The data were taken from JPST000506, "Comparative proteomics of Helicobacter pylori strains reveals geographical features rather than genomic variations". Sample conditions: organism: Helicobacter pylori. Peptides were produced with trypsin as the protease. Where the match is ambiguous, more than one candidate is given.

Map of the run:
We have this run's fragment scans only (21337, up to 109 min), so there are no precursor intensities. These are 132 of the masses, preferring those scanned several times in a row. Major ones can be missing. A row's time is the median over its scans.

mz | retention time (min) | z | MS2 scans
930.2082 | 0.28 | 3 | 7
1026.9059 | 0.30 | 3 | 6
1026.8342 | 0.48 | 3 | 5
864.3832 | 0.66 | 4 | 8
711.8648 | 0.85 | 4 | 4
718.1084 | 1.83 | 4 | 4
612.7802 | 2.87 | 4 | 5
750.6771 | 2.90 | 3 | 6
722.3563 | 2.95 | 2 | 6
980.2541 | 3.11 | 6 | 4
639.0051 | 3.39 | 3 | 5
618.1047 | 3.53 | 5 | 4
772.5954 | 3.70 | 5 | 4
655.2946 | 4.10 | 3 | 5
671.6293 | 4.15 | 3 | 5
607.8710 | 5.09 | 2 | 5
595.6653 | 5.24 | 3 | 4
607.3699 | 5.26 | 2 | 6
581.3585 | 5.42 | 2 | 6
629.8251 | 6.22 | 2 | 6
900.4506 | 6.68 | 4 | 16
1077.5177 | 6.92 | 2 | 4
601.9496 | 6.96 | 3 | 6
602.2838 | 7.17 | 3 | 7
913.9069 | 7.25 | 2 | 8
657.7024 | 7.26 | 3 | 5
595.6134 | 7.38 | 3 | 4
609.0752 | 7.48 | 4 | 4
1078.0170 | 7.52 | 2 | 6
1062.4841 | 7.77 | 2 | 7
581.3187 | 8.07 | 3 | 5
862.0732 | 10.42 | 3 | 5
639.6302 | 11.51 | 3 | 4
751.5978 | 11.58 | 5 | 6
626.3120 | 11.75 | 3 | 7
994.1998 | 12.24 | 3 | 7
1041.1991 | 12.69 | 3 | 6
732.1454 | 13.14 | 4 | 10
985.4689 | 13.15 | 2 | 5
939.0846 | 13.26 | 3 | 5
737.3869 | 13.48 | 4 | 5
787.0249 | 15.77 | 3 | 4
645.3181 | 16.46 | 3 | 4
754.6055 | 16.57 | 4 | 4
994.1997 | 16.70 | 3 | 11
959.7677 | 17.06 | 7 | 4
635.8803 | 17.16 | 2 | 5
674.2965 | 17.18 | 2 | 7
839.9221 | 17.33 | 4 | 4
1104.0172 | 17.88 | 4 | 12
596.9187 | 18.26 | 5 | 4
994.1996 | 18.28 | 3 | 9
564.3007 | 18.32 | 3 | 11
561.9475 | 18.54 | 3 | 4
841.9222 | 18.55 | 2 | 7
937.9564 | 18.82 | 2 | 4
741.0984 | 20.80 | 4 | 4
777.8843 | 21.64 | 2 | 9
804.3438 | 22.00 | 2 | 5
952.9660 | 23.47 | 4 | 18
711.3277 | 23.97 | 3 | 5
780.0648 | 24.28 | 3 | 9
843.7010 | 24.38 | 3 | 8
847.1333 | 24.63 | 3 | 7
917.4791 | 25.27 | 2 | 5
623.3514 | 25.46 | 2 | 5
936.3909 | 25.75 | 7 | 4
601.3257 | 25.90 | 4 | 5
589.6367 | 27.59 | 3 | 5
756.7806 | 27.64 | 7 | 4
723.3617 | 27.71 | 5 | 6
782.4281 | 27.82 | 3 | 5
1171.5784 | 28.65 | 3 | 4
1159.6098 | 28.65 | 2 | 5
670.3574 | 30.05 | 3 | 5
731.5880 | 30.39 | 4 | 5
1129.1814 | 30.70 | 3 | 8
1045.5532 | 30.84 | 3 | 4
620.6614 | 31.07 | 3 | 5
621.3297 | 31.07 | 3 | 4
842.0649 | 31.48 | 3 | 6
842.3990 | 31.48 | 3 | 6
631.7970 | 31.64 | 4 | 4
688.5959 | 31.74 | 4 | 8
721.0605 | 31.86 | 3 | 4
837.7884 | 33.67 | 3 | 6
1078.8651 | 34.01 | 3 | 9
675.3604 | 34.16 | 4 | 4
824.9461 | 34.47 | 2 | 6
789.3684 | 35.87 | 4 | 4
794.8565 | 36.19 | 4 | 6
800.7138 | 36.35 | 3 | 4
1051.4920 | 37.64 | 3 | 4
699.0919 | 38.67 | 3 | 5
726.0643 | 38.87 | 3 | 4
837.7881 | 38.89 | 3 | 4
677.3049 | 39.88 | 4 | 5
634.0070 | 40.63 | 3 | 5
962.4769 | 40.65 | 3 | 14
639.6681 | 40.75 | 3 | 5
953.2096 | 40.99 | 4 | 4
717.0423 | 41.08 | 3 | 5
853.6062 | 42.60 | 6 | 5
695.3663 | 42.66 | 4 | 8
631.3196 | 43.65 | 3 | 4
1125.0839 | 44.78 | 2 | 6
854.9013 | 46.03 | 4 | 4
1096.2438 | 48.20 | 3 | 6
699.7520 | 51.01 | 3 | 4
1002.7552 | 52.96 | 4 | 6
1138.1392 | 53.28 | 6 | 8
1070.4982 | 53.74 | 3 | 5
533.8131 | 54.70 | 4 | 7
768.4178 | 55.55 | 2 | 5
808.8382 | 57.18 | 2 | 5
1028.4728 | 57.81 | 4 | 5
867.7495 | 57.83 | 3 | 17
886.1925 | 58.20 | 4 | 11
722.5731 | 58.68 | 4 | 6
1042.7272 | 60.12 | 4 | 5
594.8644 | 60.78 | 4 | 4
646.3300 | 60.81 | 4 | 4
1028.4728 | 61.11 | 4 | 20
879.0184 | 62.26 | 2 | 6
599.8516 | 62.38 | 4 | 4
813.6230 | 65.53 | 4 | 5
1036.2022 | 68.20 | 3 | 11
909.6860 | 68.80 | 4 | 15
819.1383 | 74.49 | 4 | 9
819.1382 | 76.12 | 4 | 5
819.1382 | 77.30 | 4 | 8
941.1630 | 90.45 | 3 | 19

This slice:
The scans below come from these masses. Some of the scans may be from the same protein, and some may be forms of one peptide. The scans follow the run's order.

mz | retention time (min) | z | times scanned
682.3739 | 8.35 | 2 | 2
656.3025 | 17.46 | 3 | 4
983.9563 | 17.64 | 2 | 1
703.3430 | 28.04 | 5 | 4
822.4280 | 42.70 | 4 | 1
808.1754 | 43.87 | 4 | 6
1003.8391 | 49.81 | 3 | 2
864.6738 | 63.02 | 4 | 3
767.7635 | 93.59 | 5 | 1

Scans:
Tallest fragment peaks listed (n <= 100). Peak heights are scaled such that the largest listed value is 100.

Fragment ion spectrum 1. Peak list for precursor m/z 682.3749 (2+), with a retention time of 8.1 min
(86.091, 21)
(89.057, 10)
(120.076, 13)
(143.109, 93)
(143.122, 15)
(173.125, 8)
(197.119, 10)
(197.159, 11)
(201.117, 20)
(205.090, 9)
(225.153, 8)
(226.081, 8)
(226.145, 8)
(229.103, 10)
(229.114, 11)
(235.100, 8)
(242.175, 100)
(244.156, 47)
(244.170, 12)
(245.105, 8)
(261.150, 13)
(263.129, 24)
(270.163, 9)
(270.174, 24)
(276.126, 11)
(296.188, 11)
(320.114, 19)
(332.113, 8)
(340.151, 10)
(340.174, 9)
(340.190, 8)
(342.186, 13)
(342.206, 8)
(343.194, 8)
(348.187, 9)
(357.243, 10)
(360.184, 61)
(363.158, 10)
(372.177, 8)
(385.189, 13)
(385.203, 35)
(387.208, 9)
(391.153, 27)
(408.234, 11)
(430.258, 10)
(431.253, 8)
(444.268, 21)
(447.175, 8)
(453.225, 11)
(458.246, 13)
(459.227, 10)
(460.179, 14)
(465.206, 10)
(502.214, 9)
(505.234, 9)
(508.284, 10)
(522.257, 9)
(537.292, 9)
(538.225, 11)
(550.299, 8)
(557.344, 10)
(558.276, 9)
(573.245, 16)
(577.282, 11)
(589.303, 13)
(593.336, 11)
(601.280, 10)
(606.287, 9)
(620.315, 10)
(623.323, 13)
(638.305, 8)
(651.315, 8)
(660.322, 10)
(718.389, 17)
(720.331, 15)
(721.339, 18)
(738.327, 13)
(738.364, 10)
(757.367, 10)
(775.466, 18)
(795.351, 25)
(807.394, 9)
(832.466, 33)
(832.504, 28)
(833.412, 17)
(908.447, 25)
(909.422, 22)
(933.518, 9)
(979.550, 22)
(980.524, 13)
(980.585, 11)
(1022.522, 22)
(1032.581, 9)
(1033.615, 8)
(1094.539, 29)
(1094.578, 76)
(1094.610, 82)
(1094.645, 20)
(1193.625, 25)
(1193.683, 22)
Ion assignments: 244.170: y2, 357.243: y3, 444.268: y4, 557.344: y5, 775.466: y7, 832.504: y8, 979.550: y9, 1094.578: y10, 1193.683: y11, 270.174: b2, 385.203: b3, 589.303: b5, 660.322: b6, 807.394: b7, 408.234: y8-NH3(2+), 143.122: a1, 242.175: a2
Candidate: [Carbamidomethyl]-IVDFGAFLSLPK (confidence 85%)
From: Polyribonucleotide nucleotidyltransferase (pnp, A0A238GWM1)

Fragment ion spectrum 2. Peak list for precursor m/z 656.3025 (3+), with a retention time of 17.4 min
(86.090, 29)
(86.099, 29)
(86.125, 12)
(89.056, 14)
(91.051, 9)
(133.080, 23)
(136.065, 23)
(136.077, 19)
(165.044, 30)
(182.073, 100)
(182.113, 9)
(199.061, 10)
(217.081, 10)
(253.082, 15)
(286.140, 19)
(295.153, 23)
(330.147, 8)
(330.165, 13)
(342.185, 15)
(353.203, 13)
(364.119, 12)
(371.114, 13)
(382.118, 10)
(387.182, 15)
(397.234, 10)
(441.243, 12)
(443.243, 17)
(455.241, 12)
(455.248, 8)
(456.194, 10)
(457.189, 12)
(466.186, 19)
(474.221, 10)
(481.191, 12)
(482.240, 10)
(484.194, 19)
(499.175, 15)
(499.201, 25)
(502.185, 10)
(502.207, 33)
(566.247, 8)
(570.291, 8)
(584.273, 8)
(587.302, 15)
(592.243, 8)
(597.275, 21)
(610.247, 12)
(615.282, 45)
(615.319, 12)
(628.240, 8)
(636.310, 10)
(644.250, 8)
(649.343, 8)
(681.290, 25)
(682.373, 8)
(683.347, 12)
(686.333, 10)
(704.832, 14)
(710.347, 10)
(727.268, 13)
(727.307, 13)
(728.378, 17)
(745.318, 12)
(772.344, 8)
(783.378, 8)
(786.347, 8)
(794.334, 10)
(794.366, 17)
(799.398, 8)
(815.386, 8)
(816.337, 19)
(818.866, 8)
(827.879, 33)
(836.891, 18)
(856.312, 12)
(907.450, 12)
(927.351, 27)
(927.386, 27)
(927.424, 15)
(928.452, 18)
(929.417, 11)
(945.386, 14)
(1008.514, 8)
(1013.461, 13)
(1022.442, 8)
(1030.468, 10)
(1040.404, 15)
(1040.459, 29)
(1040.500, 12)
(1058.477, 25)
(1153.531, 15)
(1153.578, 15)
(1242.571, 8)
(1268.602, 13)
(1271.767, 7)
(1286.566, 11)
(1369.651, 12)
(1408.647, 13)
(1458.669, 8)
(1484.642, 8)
Ion assignments: 182.073: y1, 295.153: y2, 927.424: y16(2+), 286.140: b3, 387.182: b4, 502.207: b5, 615.282: b6, 728.378: b7, 799.398: b8, 928.452: b9, 1408.647: b13, 704.832: b13(2+), 786.347: b14(2+), 836.891: b15(2+), 484.194: b5-H2O, 597.275: b6-H2O, 710.347: b7-H2O, 827.879: b15-H2O(2+), 474.221: a5, 587.302: a6, 330.165: TDL internal, 443.243: TDLI internal, 86.099: imm(L/I), 136.077: imm(Y)
Candidate: LGDTDLIAEVEHDYTIY (confidence 99%)
From: Urease subunit beta (ureB, P69996)

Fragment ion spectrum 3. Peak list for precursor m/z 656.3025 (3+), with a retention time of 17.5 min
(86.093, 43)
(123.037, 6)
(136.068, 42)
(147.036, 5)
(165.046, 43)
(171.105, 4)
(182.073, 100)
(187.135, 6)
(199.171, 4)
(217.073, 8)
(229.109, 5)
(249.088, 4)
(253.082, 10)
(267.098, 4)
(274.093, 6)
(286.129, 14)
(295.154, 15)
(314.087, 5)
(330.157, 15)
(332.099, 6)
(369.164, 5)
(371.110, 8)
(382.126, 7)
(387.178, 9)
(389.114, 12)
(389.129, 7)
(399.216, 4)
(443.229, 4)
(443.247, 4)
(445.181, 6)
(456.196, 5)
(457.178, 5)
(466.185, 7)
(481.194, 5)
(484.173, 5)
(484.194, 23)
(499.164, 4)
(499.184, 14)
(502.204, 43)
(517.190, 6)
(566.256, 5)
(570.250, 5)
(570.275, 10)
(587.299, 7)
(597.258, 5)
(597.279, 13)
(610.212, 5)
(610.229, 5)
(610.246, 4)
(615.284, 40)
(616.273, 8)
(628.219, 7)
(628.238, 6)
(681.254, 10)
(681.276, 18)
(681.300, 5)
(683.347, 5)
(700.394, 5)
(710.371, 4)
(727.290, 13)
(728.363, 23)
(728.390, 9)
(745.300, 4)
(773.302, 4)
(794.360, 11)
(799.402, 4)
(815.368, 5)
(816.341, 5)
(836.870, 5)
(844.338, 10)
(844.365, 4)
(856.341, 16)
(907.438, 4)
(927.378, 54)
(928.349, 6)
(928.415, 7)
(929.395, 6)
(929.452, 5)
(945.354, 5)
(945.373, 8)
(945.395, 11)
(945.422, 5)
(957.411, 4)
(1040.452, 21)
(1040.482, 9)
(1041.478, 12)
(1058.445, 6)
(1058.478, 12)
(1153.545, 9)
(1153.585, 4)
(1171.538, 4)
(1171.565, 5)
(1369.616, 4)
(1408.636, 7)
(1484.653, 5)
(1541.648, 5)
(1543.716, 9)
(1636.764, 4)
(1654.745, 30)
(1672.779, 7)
Same precursor as scan 2 and at about the same time. Shared peaks include scan 2's b4, b5, b6, b7, b8, b13, y1 and y2.
Ion assignments: 182.073: y1, 295.154: y2, 171.105: b2, 286.129: b3, 387.178: b4, 502.204: b5, 615.284: b6, 728.363: b7, 799.402: b8, 1408.636: b13, 836.870: b15(2+), 369.164: b4-H2O, 484.194: b5-H2O, 597.279: b6-H2O, 710.371: b7-H2O, 1654.745: b15-H2O, 86.093: a1, 587.299: a6, 274.093: GDT internal, 314.087: DTD-H2O internal, 330.157: TDL internal, 332.099: DTD internal, 382.126: EHD internal, 443.247: TDLI internal, 445.181: DTDL internal, 481.194: VEHD internal, 517.190: HDYT internal
Candidate: LGDTDLIAEVEHDYTIY (confidence 99%)
From: Urease subunit beta (ureB, P69996)

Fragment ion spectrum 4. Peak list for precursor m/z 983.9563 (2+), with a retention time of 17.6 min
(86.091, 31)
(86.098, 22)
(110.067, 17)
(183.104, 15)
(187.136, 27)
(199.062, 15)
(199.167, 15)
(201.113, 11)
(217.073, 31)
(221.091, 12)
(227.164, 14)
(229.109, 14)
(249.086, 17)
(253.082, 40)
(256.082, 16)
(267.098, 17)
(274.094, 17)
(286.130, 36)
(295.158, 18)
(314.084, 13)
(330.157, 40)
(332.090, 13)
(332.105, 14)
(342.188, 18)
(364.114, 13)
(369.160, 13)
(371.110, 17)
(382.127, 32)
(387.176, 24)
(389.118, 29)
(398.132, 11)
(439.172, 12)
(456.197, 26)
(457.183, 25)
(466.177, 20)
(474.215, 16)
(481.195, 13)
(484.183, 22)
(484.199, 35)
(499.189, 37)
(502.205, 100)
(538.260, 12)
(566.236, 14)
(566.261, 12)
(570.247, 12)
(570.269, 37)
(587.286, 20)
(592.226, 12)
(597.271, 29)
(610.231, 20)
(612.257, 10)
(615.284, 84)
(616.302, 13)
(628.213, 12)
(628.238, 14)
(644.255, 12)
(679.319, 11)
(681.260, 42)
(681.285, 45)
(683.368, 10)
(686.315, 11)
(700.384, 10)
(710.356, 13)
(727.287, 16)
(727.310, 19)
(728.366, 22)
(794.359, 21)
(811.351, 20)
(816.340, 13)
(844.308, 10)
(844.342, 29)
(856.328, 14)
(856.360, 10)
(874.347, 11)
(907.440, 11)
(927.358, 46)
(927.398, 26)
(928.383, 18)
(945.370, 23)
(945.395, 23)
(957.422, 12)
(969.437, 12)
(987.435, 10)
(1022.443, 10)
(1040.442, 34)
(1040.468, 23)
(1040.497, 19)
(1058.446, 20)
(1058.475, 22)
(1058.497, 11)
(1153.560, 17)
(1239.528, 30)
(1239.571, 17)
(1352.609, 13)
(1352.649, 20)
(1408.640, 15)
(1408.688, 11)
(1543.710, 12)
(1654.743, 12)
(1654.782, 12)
The same neutral mass as scan 2, in a different charge state and at about the same time. Shared peaks include scan 2's b4, b5, b6, b7, b13 and y2.
Ion assignments: 295.158: y2, 811.351: y6, 1239.571: y10, 1352.649: y11, 927.398: y16(2+), 286.130: b3, 387.176: b4, 502.205: b5, 615.284: b6, 728.366: b7, 1408.640: b13, 369.160: b4-H2O, 484.199: b5-H2O, 597.271: b6-H2O, 710.356: b7-H2O, 1654.743: b15-H2O, 86.091: a1, 474.215: a5, 587.286: a6, 256.082: GDT-H2O internal, 274.094: GDT internal, 330.157: TDL internal, 332.105: DTD internal, 364.114: EHD-H2O internal, 382.127: EHD internal, 389.118: GDTD internal, 481.195: VEHD internal, 86.098: imm(L/I), 110.067: imm(H)
Candidate: LGDTDLIAEVEHDYTIY (confidence 99%)
From: Urease subunit beta (ureB, P69996)

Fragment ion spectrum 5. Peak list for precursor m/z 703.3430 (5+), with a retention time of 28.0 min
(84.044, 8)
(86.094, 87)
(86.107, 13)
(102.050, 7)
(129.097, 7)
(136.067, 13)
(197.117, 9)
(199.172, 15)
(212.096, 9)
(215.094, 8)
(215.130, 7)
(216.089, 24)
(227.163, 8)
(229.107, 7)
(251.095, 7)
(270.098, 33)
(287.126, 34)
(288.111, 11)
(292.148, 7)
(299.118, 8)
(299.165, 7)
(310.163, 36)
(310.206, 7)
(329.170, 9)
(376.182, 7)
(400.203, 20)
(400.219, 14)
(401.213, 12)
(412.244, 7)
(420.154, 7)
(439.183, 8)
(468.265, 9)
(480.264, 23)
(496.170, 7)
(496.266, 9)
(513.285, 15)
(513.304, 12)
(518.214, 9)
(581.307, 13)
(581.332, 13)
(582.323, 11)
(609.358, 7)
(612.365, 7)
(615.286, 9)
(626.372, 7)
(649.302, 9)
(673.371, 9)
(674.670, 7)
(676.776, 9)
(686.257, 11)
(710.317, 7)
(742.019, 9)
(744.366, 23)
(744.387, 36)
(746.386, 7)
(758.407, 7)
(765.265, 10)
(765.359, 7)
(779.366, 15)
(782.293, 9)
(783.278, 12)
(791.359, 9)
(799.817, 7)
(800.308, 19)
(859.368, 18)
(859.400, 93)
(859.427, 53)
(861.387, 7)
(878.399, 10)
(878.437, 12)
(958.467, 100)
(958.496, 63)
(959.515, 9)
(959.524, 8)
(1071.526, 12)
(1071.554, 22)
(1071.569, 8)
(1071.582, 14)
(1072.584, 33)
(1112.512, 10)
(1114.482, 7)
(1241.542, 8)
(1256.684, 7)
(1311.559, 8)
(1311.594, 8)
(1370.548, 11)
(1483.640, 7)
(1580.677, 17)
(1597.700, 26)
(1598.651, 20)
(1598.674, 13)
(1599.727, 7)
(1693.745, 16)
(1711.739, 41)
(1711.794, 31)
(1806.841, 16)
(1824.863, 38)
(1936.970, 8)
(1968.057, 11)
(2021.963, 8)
Ion assignments: 480.264: y4, 581.332: y5, 744.387: y6, 859.427: y7, 958.496: y8, 1071.569: y9, 84.044: imm(E-H2O), 86.094: imm(L/I), 959.515: y8 13C
Candidate: [Carbamidomethyl]-EGMSQSNNPSKEELDLIITNALIVDYTGIYK (confidence 30%)
From: Urease subunit beta (ureB, P69996), if the peptide is right

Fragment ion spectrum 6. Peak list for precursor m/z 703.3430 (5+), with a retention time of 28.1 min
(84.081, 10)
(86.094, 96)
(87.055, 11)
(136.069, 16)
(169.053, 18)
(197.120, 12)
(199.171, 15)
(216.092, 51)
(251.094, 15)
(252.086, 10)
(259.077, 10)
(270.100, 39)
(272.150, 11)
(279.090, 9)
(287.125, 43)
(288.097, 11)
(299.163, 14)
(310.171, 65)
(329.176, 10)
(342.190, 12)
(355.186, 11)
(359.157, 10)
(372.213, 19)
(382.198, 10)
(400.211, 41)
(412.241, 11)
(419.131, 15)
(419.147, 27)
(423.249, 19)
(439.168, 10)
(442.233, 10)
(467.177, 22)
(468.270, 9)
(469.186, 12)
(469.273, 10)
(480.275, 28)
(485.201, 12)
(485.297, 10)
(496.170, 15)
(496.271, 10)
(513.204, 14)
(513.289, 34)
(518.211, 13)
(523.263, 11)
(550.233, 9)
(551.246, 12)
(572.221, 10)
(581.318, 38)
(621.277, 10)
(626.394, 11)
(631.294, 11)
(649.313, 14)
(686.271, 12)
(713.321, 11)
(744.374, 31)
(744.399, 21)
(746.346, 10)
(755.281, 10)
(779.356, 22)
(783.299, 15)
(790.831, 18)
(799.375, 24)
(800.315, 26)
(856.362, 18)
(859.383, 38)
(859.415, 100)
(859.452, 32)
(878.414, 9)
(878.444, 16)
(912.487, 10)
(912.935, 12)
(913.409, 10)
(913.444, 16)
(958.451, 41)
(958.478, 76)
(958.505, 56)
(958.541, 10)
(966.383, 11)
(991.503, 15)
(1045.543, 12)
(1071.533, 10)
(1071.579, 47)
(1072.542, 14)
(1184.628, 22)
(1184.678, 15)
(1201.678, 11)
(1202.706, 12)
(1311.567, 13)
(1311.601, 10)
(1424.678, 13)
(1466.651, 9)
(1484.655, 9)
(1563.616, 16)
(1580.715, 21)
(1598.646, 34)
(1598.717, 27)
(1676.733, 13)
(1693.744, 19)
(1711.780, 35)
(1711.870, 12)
Ion assignments: 310.171: y2, 423.249: y3, 480.275: y4, 581.318: y5, 744.399: y6, 859.415: y7, 958.478: y8, 1071.579: y9, 1184.678: y10, 1072.542: b19(2+), 1466.651: b26(2+), 572.221: b5-H2O, 216.092: a2, 329.176: ITN internal, 400.211: ITNA internal, 442.233: PSKE internal, 84.081: imm(K-NH3), 86.094: imm(L/I), 87.055: imm(N)
Candidate: [Carbamidomethyl]-EGMSQSNNPSKEELDLIITNALIVDYTGIYK (confidence 25%)
From: Urease subunit beta (ureB, P69996), if the peptide is right

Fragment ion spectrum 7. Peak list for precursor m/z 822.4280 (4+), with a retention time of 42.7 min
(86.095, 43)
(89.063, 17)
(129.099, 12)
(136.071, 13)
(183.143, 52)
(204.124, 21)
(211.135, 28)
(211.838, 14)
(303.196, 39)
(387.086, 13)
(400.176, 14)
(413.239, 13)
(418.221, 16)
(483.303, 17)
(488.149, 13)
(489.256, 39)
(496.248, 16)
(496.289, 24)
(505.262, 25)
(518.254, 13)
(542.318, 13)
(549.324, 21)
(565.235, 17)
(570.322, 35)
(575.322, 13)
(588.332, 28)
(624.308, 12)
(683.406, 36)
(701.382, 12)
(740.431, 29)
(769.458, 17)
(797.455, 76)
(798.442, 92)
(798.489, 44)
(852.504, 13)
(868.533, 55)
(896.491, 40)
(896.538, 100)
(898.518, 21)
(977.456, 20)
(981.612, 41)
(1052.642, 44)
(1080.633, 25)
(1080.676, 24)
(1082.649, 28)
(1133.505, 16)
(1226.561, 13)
Ion assignments: 204.124: y1, 303.196: y2, 418.221: y3, 489.256: y4, 588.332: y5, 798.442: y7, 570.322: b6, 683.406: b7, 740.431: b8, 797.455: b9, 896.538: b10, 1080.633: b12, 496.289: b11-H2O(2+), 769.458: a9, 868.533: a10, 1052.642: a12, 86.095: imm(L/I)
Candidate: RSGGIVIGGVIAPIFFATC[Carbamidomethyl]EDSGALPIVADVK[Carbamidomethyl] (confidence 30%)
From: Aconitate hydratase B (acnB, Q9ZL64), if the peptide is right

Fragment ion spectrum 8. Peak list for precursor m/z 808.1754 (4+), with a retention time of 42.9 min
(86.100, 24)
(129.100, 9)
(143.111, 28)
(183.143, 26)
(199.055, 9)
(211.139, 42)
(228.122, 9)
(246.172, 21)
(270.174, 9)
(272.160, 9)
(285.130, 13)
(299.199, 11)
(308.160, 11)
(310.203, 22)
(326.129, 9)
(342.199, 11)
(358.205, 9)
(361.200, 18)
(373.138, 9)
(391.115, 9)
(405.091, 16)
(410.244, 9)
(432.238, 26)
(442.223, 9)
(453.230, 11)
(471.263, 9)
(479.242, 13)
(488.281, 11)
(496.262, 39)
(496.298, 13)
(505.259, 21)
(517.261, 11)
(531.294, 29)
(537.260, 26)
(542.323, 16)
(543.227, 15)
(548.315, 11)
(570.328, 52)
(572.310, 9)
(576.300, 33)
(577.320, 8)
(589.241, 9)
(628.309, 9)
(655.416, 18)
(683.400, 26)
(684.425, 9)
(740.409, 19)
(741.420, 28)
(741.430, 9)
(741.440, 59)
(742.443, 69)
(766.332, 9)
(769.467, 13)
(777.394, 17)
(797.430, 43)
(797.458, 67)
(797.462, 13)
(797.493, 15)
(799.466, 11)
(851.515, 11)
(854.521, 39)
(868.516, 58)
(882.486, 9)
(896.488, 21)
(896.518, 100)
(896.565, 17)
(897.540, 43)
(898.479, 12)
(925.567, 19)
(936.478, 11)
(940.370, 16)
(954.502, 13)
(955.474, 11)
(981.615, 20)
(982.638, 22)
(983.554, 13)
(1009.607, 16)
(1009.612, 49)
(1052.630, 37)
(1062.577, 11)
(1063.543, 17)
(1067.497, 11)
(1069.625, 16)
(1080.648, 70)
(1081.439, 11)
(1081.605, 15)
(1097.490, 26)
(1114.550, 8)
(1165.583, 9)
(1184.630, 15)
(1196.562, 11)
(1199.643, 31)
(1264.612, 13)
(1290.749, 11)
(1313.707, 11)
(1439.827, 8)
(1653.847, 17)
Ion assignments: 246.172: y2, 361.200: y3, 432.238: y4, 531.294: y5, 741.440: y7, 854.521: y8, 925.567: y9, 1069.625: y11, 1184.630: y12, 1313.707: y13, 471.263: b5, 570.328: b6, 683.400: b7, 342.199: b7(2+), 740.409: b8, 797.462: b9, 896.518: b10, 1009.612: b11, 1080.648: b12, 1290.749: b14, 129.100: y1-H2O, 1052.630: y11-NH3, 496.298: b11-H2O(2+), 655.416: a7, 769.467: a9, 868.516: a10, 981.615: a11, 270.174: GIV internal, 310.203: PIV internal, 358.205: PIF internal, 496.262: PIVAD internal
Candidate: RSGGIVIGGVIAPIFFATC[Carbamidomethyl]EDSGALPIVADVK (confidence 99%)
From: Aconitate hydratase B (acnB, Q9ZL64)

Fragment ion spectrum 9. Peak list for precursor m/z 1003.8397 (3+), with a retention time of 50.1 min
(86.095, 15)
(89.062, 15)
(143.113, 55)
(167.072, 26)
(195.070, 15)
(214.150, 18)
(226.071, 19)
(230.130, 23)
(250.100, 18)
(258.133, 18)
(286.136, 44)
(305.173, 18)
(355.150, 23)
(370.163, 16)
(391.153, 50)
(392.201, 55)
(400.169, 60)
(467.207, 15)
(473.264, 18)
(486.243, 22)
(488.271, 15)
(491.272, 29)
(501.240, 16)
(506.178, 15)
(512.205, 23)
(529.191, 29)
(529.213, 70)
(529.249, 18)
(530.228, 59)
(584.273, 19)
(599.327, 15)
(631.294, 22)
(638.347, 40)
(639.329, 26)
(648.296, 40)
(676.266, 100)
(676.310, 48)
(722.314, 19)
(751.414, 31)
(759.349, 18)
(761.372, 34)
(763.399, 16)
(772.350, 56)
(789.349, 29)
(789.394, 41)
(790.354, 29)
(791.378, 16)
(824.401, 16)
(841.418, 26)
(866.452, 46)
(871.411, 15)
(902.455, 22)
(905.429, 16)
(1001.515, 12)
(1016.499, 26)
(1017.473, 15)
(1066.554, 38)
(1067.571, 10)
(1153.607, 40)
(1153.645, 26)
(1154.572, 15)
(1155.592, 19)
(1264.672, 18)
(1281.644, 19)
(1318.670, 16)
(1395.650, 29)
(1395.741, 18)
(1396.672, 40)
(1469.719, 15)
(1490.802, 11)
Ion assignments: 305.173: y3, 392.201: y4, 491.272: y5, 638.347: y6, 751.414: y7, 866.452: y8, 1066.554: y10, 1153.607: y11, 1281.644: y12, 1395.741: y13, 286.136: b2, 400.169: b3, 529.213: b4, 676.310: b5, 789.394: b6, 902.455: b7, 1016.499: b8, 473.264: y5-H2O, 1264.672: y12-NH3, 1490.802: y14-H2O, 512.205: b4-NH3, 772.350: b6-NH3, 143.113: a1, 258.133: a2, 648.296: a5, 761.372: a6, 391.153: NEF internal, 486.243: PSTSL internal, 506.178: DNEF internal, 599.327: PSTSLL internal, 86.095: imm(L/I), 1067.571: y10 13C
Candidate: [Carbamidomethyl]-IDNEFIINPSTSLLNQSSLDLFVSGTK (confidence 70%)
From: a variant or close relative of Polyribonucleotide nucleotidyltransferase (pnp, A0A238GWM1), if the peptide is right

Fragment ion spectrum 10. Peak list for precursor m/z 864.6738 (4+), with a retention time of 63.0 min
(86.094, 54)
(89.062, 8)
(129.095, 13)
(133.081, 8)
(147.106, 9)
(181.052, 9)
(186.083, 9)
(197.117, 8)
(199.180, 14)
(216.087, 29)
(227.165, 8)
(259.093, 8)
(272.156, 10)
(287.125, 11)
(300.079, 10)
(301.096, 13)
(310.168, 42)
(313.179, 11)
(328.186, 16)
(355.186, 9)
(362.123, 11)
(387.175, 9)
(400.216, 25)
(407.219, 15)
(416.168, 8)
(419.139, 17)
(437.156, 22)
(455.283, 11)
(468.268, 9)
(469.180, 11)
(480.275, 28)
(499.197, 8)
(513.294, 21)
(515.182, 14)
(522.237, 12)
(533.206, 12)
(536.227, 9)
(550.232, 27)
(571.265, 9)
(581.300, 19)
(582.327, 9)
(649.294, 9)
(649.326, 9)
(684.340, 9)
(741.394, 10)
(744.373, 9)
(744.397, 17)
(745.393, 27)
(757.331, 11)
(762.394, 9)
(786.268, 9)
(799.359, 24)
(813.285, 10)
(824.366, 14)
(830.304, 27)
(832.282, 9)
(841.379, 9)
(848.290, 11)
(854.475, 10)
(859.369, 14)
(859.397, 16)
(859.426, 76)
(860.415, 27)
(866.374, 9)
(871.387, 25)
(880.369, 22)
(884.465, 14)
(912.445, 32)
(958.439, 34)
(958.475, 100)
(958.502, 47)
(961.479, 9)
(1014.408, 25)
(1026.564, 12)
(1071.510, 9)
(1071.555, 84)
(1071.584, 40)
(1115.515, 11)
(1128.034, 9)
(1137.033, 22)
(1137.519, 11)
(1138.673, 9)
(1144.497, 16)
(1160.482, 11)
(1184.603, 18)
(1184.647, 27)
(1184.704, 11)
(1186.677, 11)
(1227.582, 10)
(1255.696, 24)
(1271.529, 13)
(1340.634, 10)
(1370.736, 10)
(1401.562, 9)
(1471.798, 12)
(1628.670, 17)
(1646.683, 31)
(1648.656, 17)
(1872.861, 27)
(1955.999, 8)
Ion assignments: 147.106: y1, 310.168: y2, 480.275: y4, 744.397: y6, 859.426: y7, 958.475: y8, 1071.584: y9, 1184.647: y10, 1255.696: y11, 533.206: b5, 848.290: b8, 1160.482: b11, 1646.683: b15, 880.369: b16(2+), 1872.861: b17, 841.379: y7-H2O, 515.182: b5-H2O, 830.304: b8-H2O, 1014.408: b10-H2O, 1271.529: b12-H2O, 1401.562: b13-NH3, 757.331: b14-H2O(2+), 1628.670: b15-H2O, 871.387: b16-H2O(2+), 1128.034: b21-NH3(2+), 1184.603: b22-NH3(2+), 860.415: precursor-NH3(4+), 186.083: NA internal, 259.093: EE internal, 272.156: TGI internal, 313.179: PSK internal, 328.186: IVD internal, 400.216: ITNA internal, 455.283: LDLI internal, 571.265: PSKEE internal, 86.094: imm(L/I)
Candidate: EGMSQSNNPSKEELDLIITNALIVDYTGIYK (confidence 90%)
From: Urease subunit beta (ureB, P69996)

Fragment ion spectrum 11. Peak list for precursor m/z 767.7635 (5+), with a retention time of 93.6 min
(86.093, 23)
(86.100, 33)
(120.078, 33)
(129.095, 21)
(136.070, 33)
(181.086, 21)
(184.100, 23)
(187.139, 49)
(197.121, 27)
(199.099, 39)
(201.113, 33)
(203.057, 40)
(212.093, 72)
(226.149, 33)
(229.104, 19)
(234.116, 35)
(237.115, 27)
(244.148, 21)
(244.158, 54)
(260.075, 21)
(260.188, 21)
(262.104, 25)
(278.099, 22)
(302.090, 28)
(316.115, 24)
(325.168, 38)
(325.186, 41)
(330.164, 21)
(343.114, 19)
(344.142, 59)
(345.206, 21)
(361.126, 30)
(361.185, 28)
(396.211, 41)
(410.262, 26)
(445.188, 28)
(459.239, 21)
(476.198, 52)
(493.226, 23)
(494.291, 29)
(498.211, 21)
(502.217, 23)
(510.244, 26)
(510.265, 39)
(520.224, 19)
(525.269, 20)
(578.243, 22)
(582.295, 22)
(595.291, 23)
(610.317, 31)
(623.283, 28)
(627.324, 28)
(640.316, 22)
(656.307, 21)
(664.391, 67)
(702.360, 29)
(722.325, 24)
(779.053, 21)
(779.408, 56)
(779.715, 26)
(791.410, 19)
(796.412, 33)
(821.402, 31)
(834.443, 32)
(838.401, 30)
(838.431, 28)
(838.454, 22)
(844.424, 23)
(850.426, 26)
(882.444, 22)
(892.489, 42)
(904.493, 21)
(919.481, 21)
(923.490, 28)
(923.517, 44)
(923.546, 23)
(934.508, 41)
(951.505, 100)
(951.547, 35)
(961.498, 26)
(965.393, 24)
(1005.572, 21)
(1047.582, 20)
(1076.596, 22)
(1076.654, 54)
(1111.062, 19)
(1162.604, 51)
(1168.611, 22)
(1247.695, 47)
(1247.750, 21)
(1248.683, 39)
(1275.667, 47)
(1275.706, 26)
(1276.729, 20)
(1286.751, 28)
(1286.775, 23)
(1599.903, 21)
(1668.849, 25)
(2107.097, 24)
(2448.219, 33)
Ion assignments: -
Candidate: unidentified

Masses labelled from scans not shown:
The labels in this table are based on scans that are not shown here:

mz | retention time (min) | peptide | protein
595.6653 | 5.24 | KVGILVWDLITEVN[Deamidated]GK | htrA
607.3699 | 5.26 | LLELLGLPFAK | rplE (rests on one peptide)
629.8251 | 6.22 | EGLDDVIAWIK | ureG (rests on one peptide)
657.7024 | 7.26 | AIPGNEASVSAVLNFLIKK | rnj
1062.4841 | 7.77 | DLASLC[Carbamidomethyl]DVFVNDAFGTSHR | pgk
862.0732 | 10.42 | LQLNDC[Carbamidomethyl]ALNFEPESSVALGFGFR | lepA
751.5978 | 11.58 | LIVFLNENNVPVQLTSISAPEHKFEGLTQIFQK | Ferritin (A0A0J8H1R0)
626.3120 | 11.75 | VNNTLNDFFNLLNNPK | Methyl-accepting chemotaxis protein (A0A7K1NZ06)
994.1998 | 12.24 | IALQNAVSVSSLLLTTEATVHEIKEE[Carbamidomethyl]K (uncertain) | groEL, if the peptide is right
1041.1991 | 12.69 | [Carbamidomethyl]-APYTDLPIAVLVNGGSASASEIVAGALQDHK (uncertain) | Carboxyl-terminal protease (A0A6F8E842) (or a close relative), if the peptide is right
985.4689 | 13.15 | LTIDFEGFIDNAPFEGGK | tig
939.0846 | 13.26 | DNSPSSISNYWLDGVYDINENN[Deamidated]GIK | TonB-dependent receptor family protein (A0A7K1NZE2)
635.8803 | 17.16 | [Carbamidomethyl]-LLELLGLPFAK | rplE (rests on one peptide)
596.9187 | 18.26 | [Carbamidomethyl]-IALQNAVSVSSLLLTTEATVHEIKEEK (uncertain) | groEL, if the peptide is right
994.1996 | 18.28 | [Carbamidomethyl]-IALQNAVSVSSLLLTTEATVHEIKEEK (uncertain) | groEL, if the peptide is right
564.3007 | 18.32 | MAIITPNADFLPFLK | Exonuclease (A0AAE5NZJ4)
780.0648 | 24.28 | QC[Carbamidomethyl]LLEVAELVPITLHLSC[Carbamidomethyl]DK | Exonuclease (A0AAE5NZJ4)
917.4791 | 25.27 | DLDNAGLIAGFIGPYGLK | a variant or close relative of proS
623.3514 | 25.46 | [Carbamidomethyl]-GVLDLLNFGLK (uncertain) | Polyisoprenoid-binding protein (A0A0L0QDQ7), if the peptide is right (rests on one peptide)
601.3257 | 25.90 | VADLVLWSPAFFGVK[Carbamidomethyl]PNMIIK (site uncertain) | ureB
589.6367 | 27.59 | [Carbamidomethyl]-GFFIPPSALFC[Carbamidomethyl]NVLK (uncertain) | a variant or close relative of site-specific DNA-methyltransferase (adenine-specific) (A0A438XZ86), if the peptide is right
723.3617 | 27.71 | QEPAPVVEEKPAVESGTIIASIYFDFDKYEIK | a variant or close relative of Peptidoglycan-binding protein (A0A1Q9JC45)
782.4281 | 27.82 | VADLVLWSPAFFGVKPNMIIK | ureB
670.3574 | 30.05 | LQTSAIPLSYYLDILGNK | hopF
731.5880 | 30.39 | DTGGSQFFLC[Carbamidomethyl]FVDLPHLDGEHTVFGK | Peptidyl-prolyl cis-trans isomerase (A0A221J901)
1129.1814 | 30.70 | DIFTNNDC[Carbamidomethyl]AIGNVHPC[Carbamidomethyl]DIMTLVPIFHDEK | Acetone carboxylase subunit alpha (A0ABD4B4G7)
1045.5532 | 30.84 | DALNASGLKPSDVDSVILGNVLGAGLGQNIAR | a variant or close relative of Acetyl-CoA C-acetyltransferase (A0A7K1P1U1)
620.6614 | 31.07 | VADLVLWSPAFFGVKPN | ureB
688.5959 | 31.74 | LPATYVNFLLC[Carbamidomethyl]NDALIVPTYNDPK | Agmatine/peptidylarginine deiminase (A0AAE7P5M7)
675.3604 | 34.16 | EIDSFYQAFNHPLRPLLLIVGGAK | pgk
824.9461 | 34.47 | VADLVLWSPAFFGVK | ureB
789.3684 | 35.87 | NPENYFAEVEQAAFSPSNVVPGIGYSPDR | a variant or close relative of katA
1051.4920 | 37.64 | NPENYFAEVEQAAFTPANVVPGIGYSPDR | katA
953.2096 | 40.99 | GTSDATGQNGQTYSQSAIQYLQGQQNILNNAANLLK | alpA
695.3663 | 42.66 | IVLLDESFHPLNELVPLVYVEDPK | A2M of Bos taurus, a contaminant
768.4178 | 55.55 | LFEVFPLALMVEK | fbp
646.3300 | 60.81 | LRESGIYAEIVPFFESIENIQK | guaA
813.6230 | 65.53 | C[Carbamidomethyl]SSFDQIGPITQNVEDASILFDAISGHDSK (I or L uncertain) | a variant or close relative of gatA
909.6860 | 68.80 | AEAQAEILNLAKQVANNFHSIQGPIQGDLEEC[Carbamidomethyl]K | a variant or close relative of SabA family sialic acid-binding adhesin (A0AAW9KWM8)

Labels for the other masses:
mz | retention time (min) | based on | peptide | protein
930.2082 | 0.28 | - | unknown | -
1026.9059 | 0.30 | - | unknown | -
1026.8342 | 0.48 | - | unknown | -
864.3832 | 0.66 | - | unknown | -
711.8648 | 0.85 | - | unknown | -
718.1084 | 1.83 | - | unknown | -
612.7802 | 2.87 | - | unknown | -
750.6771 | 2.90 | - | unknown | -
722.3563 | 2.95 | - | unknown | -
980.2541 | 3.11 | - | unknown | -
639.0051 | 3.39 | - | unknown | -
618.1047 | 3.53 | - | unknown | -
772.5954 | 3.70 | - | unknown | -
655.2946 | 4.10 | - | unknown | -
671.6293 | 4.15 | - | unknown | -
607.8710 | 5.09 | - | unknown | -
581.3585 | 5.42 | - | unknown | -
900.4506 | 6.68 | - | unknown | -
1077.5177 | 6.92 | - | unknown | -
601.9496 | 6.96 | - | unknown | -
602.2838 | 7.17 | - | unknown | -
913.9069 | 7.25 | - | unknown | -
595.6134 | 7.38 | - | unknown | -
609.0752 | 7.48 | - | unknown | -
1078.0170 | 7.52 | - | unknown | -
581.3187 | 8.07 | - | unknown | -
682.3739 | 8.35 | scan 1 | [Carbamidomethyl]-IVDFGAFLSLPK | pnp
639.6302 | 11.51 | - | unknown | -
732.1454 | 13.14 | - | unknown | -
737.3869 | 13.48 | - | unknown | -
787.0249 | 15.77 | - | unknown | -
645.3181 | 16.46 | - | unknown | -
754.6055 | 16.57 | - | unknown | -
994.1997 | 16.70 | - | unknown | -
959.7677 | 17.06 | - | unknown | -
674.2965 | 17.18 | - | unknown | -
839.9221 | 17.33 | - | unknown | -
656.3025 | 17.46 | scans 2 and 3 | LGDTDLIAEVEHDYTIY | ureB
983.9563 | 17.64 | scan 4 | LGDTDLIAEVEHDYTIY | ureB
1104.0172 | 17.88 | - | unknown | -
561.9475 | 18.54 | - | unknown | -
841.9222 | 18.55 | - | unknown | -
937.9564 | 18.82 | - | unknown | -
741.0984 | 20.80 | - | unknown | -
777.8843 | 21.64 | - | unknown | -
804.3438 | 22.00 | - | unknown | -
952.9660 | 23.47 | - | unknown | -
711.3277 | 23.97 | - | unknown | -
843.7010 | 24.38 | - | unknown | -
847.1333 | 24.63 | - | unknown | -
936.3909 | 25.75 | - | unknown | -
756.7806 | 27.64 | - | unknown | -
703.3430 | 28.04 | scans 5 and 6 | [Carbamidomethyl]-EGMSQSNNPSKEELDLIITNALIVDYTGIYK (only a guess) | ureB, if the peptide is right
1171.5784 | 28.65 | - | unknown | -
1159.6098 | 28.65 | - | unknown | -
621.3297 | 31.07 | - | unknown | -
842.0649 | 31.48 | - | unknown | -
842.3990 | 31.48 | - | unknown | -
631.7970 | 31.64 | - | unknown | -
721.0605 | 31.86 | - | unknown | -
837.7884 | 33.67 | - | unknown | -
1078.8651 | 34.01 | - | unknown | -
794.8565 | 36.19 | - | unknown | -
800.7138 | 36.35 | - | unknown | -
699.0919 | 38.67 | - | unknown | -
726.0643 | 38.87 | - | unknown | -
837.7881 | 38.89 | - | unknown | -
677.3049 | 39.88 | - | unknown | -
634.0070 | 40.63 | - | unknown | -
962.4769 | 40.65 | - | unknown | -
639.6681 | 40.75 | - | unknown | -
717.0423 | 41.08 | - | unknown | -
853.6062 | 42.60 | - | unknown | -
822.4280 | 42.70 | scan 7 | RSGGIVIGGVIAPIFFATC[Carbamidomethyl]EDSGALPIVADVK[Carbamidomethyl] (only a guess) | acnB, if the peptide is right
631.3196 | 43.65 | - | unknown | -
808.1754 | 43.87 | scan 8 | RSGGIVIGGVIAPIFFATC[Carbamidomethyl]EDSGALPIVADVK | acnB
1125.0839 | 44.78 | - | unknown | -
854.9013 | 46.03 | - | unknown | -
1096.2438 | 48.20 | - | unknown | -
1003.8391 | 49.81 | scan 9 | [Carbamidomethyl]-IDNEFIINPSTSLLNQSSLDLFVSGTK (uncertain) | a variant or close relative of pnp, if the peptide is right
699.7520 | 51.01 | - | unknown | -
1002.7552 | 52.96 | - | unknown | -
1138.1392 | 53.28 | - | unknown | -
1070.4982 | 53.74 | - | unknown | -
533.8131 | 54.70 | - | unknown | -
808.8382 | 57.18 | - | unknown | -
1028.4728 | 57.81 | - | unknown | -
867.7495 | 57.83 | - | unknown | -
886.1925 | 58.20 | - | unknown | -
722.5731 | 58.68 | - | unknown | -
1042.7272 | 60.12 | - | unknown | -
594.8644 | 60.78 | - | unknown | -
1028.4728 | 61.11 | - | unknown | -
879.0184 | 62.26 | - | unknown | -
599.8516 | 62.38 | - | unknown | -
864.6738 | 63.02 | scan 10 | EGMSQSNNPSKEELDLIITNALIVDYTGIYK | ureB
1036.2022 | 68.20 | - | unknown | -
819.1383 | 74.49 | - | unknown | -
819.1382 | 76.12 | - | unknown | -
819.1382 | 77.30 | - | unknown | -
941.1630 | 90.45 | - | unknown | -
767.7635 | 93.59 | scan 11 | unknown | -

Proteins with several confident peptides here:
- Scans 2, 3, 4 and 10: 2 peptides of Urease subunit beta (ureB, P69996). These scans cover residues 23-39 and 53-83 of its 569 residues. Scans 5 and 6 may belong here too.